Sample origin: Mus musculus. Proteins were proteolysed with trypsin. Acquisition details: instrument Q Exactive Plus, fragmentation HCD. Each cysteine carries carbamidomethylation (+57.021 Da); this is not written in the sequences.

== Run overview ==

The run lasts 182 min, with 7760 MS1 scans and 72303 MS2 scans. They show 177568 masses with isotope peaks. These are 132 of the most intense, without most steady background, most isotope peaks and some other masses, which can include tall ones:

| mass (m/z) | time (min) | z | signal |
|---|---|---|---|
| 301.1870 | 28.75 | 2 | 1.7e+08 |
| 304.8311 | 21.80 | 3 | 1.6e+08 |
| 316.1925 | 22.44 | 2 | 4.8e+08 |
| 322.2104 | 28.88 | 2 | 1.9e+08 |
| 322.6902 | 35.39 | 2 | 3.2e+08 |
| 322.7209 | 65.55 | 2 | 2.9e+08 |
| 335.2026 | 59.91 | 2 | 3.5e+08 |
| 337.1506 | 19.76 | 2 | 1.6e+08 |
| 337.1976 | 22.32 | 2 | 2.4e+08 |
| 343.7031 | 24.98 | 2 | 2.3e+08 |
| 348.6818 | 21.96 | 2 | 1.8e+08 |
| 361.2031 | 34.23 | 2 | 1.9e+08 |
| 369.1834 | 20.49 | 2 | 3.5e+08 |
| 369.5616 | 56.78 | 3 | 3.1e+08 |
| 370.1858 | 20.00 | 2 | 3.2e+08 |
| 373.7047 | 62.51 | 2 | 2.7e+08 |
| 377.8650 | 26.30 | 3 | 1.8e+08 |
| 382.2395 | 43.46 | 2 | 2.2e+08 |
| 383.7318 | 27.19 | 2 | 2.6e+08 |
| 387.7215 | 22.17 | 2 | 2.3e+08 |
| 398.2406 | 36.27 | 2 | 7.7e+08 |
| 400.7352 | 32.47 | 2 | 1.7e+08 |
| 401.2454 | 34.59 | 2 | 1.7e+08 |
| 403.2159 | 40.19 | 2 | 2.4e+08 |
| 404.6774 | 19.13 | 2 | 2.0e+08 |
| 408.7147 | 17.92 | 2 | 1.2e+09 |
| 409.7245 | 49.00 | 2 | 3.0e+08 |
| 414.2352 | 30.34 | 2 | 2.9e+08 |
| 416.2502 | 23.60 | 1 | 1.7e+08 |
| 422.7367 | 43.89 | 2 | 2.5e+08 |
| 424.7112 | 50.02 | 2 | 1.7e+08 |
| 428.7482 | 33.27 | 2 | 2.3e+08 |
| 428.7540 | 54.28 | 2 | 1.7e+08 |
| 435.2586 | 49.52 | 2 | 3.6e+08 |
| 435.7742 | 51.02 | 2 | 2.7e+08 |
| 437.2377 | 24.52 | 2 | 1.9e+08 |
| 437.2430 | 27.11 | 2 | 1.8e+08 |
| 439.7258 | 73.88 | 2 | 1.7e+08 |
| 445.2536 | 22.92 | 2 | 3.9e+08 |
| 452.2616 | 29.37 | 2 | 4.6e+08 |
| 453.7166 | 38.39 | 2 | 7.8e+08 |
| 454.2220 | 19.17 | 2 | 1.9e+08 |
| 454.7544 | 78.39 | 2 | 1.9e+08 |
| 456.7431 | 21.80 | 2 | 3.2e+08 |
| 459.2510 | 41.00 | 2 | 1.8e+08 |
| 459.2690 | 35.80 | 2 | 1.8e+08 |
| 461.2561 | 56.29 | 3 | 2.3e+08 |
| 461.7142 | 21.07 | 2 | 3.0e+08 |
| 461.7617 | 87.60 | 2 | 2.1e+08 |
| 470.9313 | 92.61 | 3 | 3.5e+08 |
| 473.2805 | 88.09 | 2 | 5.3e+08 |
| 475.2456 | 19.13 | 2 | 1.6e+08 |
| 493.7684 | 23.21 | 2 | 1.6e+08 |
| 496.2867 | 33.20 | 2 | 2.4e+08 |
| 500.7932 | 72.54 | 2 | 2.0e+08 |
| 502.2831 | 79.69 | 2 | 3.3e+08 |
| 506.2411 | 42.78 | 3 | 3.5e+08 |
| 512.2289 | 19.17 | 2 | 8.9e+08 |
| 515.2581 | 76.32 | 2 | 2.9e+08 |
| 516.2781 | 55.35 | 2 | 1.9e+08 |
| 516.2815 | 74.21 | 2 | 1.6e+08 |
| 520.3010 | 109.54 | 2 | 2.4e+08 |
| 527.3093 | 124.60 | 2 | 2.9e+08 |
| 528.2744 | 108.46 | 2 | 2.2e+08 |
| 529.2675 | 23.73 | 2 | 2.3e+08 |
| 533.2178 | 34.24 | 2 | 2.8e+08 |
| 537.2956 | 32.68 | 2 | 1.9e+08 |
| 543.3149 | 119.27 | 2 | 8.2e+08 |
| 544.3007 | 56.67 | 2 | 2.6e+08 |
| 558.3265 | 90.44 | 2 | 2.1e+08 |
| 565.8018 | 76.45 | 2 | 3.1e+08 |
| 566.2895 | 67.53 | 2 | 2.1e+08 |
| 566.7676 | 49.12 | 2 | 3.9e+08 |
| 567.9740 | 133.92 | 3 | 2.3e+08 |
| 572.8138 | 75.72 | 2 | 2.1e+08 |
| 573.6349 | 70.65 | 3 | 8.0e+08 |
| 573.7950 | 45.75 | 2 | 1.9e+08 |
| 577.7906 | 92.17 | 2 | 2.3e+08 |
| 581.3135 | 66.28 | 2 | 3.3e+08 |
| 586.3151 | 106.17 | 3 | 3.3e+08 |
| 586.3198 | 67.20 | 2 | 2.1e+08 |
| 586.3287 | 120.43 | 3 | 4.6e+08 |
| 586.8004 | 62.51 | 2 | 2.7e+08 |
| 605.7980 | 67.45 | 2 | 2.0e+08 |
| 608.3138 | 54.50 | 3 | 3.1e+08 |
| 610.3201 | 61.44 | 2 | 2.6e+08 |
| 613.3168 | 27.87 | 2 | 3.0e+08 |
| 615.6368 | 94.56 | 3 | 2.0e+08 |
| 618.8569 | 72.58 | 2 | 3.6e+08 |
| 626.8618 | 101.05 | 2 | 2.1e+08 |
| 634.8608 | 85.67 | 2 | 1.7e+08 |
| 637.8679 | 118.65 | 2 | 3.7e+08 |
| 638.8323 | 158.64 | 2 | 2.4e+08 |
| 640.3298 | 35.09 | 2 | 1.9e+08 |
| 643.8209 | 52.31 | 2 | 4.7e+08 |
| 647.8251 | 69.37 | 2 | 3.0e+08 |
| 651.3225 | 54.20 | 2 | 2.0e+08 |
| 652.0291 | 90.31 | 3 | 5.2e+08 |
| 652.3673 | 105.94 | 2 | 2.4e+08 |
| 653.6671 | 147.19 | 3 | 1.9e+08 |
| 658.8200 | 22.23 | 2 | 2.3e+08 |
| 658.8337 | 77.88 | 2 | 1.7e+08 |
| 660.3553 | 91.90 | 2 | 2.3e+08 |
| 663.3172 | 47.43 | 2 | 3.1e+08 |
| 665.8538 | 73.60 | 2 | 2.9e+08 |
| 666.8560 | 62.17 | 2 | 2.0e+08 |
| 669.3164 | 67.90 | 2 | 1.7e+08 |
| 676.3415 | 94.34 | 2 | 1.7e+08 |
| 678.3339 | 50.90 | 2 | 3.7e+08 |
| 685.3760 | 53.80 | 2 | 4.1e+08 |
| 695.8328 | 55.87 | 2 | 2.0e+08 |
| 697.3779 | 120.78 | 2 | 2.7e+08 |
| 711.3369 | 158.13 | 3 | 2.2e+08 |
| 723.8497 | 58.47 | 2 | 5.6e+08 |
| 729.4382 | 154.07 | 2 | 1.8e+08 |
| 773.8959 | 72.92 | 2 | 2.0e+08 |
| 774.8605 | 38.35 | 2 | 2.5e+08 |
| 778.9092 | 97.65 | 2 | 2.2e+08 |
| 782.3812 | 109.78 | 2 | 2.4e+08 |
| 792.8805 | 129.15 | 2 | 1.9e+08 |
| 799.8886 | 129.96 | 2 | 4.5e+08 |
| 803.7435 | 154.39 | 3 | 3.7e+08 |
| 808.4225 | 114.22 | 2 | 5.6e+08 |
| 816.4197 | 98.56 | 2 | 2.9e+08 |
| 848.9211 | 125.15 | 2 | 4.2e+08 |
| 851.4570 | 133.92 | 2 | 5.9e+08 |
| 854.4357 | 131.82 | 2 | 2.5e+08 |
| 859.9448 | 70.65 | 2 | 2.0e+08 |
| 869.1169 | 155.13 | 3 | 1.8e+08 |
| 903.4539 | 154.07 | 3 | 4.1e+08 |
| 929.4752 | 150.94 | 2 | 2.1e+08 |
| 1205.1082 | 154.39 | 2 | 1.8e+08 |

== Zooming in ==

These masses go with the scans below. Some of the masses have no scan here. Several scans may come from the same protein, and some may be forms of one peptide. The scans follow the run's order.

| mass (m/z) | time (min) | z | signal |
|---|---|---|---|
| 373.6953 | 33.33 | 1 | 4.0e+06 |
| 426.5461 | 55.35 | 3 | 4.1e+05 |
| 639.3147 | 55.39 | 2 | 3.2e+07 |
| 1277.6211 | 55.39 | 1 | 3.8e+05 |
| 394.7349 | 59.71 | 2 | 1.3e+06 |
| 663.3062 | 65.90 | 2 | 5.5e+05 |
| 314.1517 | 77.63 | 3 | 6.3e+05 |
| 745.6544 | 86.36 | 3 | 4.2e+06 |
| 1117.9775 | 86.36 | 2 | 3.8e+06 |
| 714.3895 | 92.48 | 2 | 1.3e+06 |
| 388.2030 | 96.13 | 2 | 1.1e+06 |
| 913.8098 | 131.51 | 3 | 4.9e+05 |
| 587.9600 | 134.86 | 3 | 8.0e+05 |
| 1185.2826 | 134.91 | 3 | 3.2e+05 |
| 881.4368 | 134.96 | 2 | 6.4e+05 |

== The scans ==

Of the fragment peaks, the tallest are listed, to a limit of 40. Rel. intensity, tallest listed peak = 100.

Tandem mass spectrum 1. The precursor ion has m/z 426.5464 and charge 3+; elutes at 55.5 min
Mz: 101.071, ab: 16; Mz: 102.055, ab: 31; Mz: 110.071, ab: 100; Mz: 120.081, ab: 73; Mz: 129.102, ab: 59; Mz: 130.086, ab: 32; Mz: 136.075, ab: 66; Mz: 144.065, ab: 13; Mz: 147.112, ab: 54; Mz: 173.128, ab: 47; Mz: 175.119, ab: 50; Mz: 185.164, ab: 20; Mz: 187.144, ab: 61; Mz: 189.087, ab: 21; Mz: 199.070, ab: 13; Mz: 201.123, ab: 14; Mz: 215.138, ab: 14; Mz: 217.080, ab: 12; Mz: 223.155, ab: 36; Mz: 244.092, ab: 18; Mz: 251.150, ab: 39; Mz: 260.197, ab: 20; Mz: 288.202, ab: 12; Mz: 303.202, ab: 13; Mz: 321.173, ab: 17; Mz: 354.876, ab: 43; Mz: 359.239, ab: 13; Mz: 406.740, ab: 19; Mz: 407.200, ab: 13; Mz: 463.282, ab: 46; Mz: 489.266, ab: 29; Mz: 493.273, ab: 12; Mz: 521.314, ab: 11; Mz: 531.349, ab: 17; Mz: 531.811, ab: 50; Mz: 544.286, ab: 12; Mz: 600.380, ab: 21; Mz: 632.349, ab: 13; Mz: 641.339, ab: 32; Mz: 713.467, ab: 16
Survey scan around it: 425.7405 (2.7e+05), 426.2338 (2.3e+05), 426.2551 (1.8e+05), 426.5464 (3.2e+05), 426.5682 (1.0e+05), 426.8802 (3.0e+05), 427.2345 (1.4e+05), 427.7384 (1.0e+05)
ID: DTAGDASESALLK, probability 90%
Protein: Sodium/potassium-transporting ATPase subunit alpha-2 (Atp1a2, Q6PIE5)
Peak annotations: 102.055 [immonium E] | 129.102 [y1-H2O] | 130.086 [y1-NH3] | 147.112 [y1] | 187.144 [y3 2+] | 189.087 [a2] | 199.070 [b2-H2O] | 217.080 [b2] | 260.197 [y2] | 531.349 [y5]

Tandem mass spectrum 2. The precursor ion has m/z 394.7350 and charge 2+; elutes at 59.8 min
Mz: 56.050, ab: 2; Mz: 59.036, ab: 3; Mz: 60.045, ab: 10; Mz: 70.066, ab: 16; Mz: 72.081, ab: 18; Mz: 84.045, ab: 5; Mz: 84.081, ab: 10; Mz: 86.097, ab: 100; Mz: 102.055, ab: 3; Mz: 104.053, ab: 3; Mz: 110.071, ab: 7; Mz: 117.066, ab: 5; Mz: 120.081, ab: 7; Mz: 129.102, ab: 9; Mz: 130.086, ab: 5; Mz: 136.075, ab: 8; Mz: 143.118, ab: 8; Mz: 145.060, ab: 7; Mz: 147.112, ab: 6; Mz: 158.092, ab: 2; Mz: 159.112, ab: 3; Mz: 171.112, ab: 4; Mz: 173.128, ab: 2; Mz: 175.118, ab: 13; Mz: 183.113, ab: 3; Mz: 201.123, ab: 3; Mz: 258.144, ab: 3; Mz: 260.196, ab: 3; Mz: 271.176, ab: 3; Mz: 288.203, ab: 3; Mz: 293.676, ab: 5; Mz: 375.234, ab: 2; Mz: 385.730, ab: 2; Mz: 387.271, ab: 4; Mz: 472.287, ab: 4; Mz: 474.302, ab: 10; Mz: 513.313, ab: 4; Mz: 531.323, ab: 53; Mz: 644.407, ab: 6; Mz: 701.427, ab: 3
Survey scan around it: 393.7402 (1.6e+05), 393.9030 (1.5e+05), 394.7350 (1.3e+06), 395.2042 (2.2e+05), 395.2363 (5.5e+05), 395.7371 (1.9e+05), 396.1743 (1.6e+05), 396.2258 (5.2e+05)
ID: SGLGSVLR, probability 99%
Protein: GRIP1-associated protein 1 (Gripap1, Q8VD04)
Peak annotations: 60.045 [a1] | 72.081 [immonium V] | 86.097 [immonium L/I] | 117.066 [a2] | 143.118 [GL-CO internal] | 145.060 [b2] | 158.092 [y1-NH3] | 171.112 [GL internal] | 175.118 [y1] | 258.144 [b3] | 271.176 [y2-NH3] | 288.203 [y2] | 385.730 [prec-H2O 2+] | 387.271 [y3] | 474.302 [y4] | 513.313 [y5-H2O] | 531.323 [y5] | 644.407 [y6] | 701.427 [y7]

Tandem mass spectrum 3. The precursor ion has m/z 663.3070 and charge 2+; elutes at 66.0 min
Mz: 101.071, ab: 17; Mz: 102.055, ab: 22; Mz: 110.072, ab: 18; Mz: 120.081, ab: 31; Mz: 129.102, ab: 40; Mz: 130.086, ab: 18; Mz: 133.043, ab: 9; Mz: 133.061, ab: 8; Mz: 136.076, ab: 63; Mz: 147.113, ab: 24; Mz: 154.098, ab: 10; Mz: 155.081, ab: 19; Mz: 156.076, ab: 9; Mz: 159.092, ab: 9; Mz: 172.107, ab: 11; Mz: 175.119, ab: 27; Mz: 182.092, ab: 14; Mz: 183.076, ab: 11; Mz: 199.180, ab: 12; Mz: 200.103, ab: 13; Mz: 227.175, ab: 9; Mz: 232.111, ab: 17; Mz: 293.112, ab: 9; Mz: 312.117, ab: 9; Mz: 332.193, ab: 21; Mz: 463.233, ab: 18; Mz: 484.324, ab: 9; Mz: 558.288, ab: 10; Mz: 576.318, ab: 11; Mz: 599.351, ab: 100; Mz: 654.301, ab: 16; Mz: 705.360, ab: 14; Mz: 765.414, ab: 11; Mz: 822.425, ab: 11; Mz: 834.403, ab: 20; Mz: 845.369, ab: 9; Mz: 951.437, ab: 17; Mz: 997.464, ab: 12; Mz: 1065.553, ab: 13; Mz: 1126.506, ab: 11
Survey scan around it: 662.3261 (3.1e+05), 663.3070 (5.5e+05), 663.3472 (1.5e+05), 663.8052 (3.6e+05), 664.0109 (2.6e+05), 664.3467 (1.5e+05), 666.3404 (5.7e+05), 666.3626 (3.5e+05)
ID: QAEYEELMGQK, probability 99%
Protein: GRIP1-associated protein 1 (Gripap1, Q8VD04)
Peak annotations: 101.071 [a1] | 102.055 [immonium E] | 129.102 [y1-H2O] | 130.086 [y1-NH3] | 136.076 [immonium Y] | 147.113 [y1] | 172.107 [a2] | 182.092 [b2-H2O] | 183.076 [b2-NH3] | 200.103 [b2] | 293.112 [EY internal] | 312.117 [b3-NH3] | 332.193 [y3] | 463.233 [y4] | 576.318 [y5] | 654.301 [prec-H2O 2+] | 705.360 [y6] | 834.403 [y7] | 845.369 [b7-H2O] | 997.464 [y8] | 1126.506 [y9]

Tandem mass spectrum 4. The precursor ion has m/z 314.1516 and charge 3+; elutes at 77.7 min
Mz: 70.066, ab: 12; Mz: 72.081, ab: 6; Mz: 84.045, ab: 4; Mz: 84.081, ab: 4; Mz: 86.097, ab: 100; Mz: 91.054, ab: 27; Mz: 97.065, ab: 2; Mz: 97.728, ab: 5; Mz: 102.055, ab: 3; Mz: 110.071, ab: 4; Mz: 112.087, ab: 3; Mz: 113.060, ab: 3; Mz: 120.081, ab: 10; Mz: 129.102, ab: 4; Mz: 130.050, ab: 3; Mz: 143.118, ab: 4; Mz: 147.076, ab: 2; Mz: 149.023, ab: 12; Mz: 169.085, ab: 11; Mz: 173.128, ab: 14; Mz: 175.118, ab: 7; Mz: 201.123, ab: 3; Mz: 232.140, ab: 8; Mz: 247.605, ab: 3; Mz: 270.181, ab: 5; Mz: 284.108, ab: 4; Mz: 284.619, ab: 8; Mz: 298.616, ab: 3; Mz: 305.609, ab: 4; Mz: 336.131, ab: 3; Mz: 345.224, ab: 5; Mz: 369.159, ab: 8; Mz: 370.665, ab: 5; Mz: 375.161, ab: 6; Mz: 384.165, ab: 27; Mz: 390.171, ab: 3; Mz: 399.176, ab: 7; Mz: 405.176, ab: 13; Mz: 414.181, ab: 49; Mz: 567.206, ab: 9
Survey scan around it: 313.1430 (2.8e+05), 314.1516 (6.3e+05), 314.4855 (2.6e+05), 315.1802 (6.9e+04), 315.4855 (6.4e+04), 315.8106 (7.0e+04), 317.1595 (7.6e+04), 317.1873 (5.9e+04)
ID: LSLDELGR with a calcium ion in place of two protons (+37.947 Da); the site is not settled, probability 90%
Protein: Sodium/potassium-transporting ATPase subunit alpha-2 (Atp1a2, Q6PIE5)
Peak annotations: 86.097 [immonium L/I] | 112.087 [immonium R-NH3] | 173.128 [a2] | 175.118 [y1] | 201.123 [b2] | 232.140 [y2] | 247.605 [y4-H2O 2+] | 305.609 [y5-NH3 2+] | 345.224 [y3] | 370.665 [y6 2+] | 405.176 [y7-H2O 2+] | 414.181 [y7 2+]

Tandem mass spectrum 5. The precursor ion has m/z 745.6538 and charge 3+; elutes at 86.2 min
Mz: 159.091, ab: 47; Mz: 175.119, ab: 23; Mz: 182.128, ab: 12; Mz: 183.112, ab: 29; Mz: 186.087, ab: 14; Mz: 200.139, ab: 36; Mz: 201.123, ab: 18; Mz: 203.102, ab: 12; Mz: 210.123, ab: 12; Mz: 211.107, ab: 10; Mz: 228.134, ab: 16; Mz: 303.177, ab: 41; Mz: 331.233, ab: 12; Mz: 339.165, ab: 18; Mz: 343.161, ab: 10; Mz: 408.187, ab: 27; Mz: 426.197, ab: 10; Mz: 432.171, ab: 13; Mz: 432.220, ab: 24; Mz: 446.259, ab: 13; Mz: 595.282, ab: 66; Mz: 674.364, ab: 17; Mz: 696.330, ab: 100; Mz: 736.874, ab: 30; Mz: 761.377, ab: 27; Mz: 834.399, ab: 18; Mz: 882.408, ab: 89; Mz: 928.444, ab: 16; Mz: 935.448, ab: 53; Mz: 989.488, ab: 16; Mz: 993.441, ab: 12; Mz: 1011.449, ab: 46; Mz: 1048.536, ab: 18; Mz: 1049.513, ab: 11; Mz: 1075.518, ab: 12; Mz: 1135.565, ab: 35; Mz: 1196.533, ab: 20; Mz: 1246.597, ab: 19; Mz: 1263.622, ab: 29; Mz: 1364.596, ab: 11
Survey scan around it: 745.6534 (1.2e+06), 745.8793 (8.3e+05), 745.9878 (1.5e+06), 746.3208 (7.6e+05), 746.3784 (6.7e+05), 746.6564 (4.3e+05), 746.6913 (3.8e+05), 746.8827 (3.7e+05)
ID: TTNDLEDSYGQEWTYEQR, probability 99%
Protein: Sodium/potassium-transporting ATPase subunit alpha-2 (Atp1a2, Q6PIE5)
Peak annotations: 159.091 [immonium W] | 175.119 [y1] | 186.087 [GQ internal] | 203.102 [b2] | 303.177 [y2] | 343.161 [NDL internal] | 432.171 [b4] | 432.220 [y3] | 595.282 [y4] | 696.330 [y5] | 882.408 [y6] | 993.441 [y7-H2O] | 1011.449 [y7] | 1196.533 [y9]
Looks chimeric with: QVQSLTCEVDALK/2 at m/z 745.88, with 228.134 [b2] | 331.233 [y3] | 446.259 [y4] | 834.399 [y7] | 935.448 [y8] | 1048.536 [y9] | 1135.565 [y10] | 1263.622 [y11]

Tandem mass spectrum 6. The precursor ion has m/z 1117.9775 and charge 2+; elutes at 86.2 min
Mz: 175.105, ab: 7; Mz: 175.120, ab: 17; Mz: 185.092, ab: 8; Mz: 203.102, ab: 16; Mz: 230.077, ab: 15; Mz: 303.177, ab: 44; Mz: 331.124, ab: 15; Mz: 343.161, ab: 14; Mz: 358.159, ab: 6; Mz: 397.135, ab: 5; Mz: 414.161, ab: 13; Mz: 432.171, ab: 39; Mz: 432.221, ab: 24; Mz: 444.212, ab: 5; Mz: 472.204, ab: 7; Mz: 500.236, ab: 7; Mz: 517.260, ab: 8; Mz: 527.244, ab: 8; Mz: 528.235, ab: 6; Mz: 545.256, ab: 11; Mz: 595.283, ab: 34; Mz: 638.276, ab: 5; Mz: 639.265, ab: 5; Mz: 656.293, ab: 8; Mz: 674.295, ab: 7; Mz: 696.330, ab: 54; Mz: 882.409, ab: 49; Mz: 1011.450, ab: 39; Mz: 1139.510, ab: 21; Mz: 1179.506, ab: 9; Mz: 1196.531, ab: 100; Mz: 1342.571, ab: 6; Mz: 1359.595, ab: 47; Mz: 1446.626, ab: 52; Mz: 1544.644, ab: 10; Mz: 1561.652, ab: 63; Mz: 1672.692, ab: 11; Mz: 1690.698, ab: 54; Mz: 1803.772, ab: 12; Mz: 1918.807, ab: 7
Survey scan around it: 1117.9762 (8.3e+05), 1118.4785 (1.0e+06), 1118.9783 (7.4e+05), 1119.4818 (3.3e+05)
Same neutral mass as scan 5, in a different charge state and at about the same time. Recurring here: that scan's y1, y2, y3, y4, y5, y6, y7 and y9.
ID: TTNDLEDSYGQEWTYEQR, probability 99%
Protein: Sodium/potassium-transporting ATPase subunit alpha-2 (Atp1a2, Q6PIE5)
Peak annotations: 175.105 [a2] | 175.120 [y1] | 185.092 [b2-H2O] | 203.102 [b2] | 230.077 [ND internal] | 303.177 [y2] | 331.124 [TND internal] | 343.161 [NDL internal] | 358.159 [DLE internal] | 414.161 [b4-H2O] | 432.171 [b4] | 432.221 [y3] | 444.212 [TNDL internal] | 472.204 [NDLE internal] | 517.260 [a5] | 527.244 [b5-H2O] | 545.256 [b5] | 595.283 [y4] | 656.293 [b6-H2O] | 674.295 [b6] | 696.330 [y5] | 882.409 [y6] | 1011.450 [y7] | 1139.510 [y8] | 1179.506 [y9-NH3] | 1196.531 [y9] | 1342.571 [y10-NH3] | 1359.595 [y10] | 1446.626 [y11] | 1561.652 [y12] | 1672.692 [y13-H2O] | 1690.698 [y13] | 1803.772 [y14] | 1918.807 [y15]

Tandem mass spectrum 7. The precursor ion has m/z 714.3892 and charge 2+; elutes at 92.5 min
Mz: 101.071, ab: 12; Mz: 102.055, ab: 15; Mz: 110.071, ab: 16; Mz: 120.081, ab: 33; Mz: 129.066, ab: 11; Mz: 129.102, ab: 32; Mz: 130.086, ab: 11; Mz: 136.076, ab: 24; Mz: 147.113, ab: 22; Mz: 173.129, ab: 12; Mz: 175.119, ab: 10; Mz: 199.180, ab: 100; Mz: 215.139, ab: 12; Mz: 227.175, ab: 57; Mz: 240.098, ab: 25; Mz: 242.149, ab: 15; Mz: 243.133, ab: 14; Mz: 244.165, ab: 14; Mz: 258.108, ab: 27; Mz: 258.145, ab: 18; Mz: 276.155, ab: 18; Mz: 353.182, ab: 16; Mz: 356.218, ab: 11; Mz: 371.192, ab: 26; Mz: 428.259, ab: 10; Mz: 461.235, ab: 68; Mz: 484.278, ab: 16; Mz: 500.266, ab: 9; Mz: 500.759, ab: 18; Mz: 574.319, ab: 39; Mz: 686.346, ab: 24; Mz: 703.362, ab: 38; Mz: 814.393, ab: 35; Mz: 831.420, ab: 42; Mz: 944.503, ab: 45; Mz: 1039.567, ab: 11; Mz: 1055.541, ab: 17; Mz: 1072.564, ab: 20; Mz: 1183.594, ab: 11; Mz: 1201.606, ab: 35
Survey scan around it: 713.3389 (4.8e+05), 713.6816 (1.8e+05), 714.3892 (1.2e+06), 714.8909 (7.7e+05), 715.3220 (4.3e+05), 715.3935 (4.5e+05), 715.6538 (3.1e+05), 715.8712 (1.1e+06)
ID: LLEQLQEIGQEK, probability 99%
Protein: GRIP1-associated protein 1 (Gripap1, Q8VD04)
Peak annotations: 101.071 [immonium Q] | 102.055 [immonium E] | 129.102 [y1-H2O] | 130.086 [y1-NH3] | 147.113 [y1] | 199.180 [a2] | 215.139 [LE-CO internal] | 227.175 [b2] | 240.098 [EQ-H2O internal] | 242.149 [QL internal] | 243.133 [LE internal] | 258.108 [EQ internal] | 258.145 [y2-H2O] | 276.155 [y2] | 353.182 [LEQ-H2O internal] | 356.218 [b3] | 371.192 [LEQ internal] | 461.235 [y4] | 484.278 [b4] | 574.319 [y5] | 703.362 [y6] | 814.393 [y7-NH3] | 831.420 [y7] | 944.503 [y8] | 1055.541 [y9-NH3] | 1072.564 [y9] | 1183.594 [y10-H2O] | 1201.606 [y10]

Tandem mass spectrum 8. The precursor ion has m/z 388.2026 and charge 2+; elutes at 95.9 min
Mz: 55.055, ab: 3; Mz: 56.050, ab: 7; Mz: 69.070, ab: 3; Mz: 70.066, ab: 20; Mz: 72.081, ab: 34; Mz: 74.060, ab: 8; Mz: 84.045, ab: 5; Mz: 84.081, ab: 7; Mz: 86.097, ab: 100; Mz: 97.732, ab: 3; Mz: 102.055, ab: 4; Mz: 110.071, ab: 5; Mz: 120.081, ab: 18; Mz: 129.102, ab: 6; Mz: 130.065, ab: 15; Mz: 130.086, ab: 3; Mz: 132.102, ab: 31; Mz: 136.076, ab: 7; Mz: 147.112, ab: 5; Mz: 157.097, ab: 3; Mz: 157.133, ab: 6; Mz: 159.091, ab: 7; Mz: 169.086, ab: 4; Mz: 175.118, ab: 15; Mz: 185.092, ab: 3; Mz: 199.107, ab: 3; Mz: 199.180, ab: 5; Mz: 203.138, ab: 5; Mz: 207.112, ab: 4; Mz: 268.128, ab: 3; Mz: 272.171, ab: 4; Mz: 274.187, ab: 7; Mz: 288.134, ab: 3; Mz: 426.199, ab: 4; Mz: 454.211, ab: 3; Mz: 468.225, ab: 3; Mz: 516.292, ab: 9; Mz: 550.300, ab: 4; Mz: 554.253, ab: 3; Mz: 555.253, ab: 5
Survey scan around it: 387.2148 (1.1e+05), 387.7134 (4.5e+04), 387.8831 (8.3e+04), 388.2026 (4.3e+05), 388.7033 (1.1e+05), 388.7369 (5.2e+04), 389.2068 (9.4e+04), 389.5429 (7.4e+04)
ID: SPTWTAL, probability 80%
Protein: Sodium/potassium-transporting ATPase subunit alpha-2 (Atp1a2, Q6PIE5), if the peptide is right
Peak annotations: 70.066 [immonium P] | 74.060 [immonium T] | 86.097 [immonium L/I] | 132.102 [y1] | 157.097 [a2] | 159.091 [immonium W] | 185.092 [b2] | 199.107 [PT internal] | 203.138 [y2] | 268.128 [b3-H2O] | 288.134 [TW internal] | 454.211 [b4-H2O] | 555.253 [b5-H2O]

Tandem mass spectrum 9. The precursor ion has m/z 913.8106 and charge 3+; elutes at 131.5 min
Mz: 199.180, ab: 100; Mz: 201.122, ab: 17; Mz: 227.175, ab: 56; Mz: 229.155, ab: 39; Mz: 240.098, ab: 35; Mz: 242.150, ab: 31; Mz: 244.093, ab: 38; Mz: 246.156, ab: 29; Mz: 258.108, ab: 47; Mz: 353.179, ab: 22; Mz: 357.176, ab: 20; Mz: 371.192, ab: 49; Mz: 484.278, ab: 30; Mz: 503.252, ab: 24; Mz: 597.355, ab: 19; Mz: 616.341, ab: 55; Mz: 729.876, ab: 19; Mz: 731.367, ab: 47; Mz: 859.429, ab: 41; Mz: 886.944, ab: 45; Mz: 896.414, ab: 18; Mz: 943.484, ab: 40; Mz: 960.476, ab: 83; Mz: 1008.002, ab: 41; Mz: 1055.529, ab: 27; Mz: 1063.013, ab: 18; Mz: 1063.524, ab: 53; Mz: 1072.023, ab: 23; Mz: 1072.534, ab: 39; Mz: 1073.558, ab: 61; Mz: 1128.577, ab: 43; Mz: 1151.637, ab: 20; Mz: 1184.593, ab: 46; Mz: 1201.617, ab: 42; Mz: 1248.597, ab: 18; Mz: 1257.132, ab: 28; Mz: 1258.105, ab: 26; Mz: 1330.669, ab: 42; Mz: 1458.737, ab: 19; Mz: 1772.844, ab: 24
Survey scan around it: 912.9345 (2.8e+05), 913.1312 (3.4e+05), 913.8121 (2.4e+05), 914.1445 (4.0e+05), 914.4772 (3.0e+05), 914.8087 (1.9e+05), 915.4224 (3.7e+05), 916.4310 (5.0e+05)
Compared with scan 7, this peptide measures about 1311.65 Da heavier. The peaks in common include scan 7's b2 and b4. Shifted by that mass: that scan's y1 to 1458.737 (y12 here).
ID: LLEQLQEIGQEKEQLTQDLQEAR, probability 99%
Protein: GRIP1-associated protein 1 (Gripap1, Q8VD04)
Peak annotations: 199.180 [a2] | 227.175 [b2] | 240.098 [EQ-H2O internal] | 242.150 [QL internal] | 244.093 [QD internal] | 246.156 [y2] | 258.108 [EQ internal] | 353.179 [LEQ-H2O internal] | 357.176 [y6-H2O 2+] | 371.192 [LEQ internal] | 484.278 [b4] | 503.252 [y4] | 597.355 [b5] | 616.341 [y5] | 729.876 [y12 2+] | 731.367 [y6] | 859.429 [y7] | 886.944 [y15 2+] | 943.484 [y16 2+] | 960.476 [y8] | 1008.002 [y17 2+] | 1063.013 [y18-H2O 2+] | 1063.524 [y18-NH3 2+] | 1072.023 [y18 2+] | 1072.534 [y18 2+ isotope] | 1073.558 [y9] | 1128.577 [y19 2+] | 1184.593 [y10-NH3] | 1201.617 [y10] | 1248.597 [y21-NH3 2+] | 1257.132 [y21 2+] | 1330.669 [y11] | 1458.737 [y12]

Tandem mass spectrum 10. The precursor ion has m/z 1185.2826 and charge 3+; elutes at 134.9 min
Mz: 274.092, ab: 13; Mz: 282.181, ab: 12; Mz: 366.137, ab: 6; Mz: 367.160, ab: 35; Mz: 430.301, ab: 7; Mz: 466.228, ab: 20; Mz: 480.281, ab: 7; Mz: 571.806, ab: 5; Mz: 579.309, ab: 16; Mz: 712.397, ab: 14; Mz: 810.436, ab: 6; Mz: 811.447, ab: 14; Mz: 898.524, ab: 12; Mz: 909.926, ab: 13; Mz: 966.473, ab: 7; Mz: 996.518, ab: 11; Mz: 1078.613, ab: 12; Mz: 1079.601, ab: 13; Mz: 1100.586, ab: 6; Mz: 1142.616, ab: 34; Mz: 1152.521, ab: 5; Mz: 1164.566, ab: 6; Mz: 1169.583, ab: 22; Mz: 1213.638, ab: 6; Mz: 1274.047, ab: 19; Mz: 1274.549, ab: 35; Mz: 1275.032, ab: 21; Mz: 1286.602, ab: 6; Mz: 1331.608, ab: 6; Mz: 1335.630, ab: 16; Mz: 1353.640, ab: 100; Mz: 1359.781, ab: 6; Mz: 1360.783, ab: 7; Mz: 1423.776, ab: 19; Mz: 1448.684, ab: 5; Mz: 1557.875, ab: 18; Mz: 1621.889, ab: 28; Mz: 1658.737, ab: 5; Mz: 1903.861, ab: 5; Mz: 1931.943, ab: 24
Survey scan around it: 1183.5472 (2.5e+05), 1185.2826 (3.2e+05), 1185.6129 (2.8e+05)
ID: EAVRPSAVGEGQGDPPGDVLPTPLAPM[+15.9949]PLAEVELK isolated at M+1, probability 90%
Protein: GRIP1-associated protein 1 (Gripap1, Q8VD04)
Peak annotations: 282.181 [PLA internal] | 367.160 [GDPP internal] | 466.228 [PPGDV internal] | 480.281 [PTPLA internal] | 571.806 [y10 2+] | 579.309 [PPGDVL internal] | 712.397 [y13 2+] | 810.436 [b8] | 811.447 [y15 2+] | 898.524 [y8] | 909.926 [b19 2+] | 966.473 [b20 2+] | 996.518 [b10] | 1078.613 [y10-CH4SO] | 1100.586 [y21 2+] | 1142.616 [y10] | 1164.566 [b12-NH3] | 1213.638 [y11] | 1335.630 [b14-H2O] | 1353.640 [b14] | 1359.781 [y13-CH4SO] | 1360.783 [y13-CH4SO isotope] | 1423.776 [y13] | 1621.889 [y15] | 1931.943 [b20]

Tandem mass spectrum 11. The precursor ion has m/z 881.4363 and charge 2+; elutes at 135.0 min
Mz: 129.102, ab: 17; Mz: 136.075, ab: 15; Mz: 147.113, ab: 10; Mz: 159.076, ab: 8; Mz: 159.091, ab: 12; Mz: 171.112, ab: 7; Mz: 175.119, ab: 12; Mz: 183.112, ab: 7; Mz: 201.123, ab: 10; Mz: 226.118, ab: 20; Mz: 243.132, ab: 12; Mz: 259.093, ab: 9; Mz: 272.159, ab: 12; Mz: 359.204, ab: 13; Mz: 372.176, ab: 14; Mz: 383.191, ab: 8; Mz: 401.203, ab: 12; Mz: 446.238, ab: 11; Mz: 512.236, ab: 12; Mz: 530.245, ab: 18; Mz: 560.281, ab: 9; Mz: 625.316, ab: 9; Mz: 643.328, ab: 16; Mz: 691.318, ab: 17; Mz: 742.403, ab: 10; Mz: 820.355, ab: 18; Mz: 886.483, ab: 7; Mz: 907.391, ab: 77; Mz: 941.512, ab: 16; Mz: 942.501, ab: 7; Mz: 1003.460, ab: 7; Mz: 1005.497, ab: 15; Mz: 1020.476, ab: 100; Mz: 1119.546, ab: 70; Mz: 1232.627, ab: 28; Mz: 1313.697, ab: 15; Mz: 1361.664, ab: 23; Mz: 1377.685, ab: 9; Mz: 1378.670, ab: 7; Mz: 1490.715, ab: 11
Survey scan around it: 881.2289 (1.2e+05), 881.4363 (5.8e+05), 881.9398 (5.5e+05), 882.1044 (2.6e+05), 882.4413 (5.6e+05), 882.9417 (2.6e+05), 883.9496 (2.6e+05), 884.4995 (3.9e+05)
ID: TGLEELVLSEMNSPSR, probability 99%
Protein: GRIP1-associated protein 1 (Gripap1, Q8VD04)
Peak annotations: 159.076 [b2] | 171.112 [GL internal] | 175.119 [y1] | 183.112 [LS-H2O internal] | 201.123 [LS internal] | 243.132 [LE internal] | 259.093 [EE internal] | 272.159 [b3] | 359.204 [y3] | 372.176 [LEE internal] | 383.191 [b4-H2O] | 401.203 [b4] | 446.238 [y4] | 512.236 [b5-H2O] | 530.245 [b5] | 560.281 [y5] | 625.316 [b6-H2O] | 643.328 [b6] | 691.318 [y6] | 742.403 [b7] | 820.355 [y7] | 907.391 [y8] | 1020.476 [y9] | 1119.546 [y10] | 1232.627 [y11] | 1361.664 [y12] | 1490.715 [y13]

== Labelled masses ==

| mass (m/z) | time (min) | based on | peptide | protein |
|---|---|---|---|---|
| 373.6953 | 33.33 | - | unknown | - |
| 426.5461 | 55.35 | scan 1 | DTAGDASESALLK | Atp1a2 |
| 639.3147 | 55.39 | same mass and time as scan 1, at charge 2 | DTAGDASESALLK | Atp1a2 |
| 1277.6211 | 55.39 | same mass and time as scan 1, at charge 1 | DTAGDASESALLK | Atp1a2 |
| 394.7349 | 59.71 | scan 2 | SGLGSVLR | Gripap1 |
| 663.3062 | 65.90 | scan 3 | QAEYEELMGQK | Gripap1 |
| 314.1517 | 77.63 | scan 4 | LSLDELGR and a calcium ion in place of two protons (+37.947 Da), position not fixed by the fragments | Atp1a2 |
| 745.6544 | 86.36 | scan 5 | TTNDLEDSYGQEWTYEQR | Atp1a2 |
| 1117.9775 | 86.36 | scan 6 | TTNDLEDSYGQEWTYEQR | Atp1a2 |
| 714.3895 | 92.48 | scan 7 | LLEQLQEIGQEK | Gripap1 |
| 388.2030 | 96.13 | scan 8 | SPTWTAL (uncertain) | Atp1a2, if the peptide is right |
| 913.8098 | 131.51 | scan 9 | LLEQLQEIGQEKEQLTQDLQEAR | Gripap1 |
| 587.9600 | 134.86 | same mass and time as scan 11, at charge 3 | TGLEELVLSEMNSPSR | Gripap1 |
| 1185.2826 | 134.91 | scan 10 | EAVRPSAVGEGQGDPPGDVLPTPLAPM[+15.9949]PLAEVELK isolated at M+1 | Gripap1 |
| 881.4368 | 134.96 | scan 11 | TGLEELVLSEMNSPSR | Gripap1 |

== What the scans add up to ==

- Scans 1, 4, 5 and 6: 3 peptides of Sodium/potassium-transporting ATPase subunit alpha-2 (Atp1a2, Q6PIE5). These scans cover residues 44-51, 444-456 and 891-908 of its 1020 residues. Scan 8 may belong here too.
- Scans 2, 3, 7, 9, 10 and 11: 6 peptides of GRIP1-associated protein 1 (Gripap1, Q8VD04). These scans cover residues 157-191, 339-349, 366-388, 608-623 and 736-743 of its 806 residues.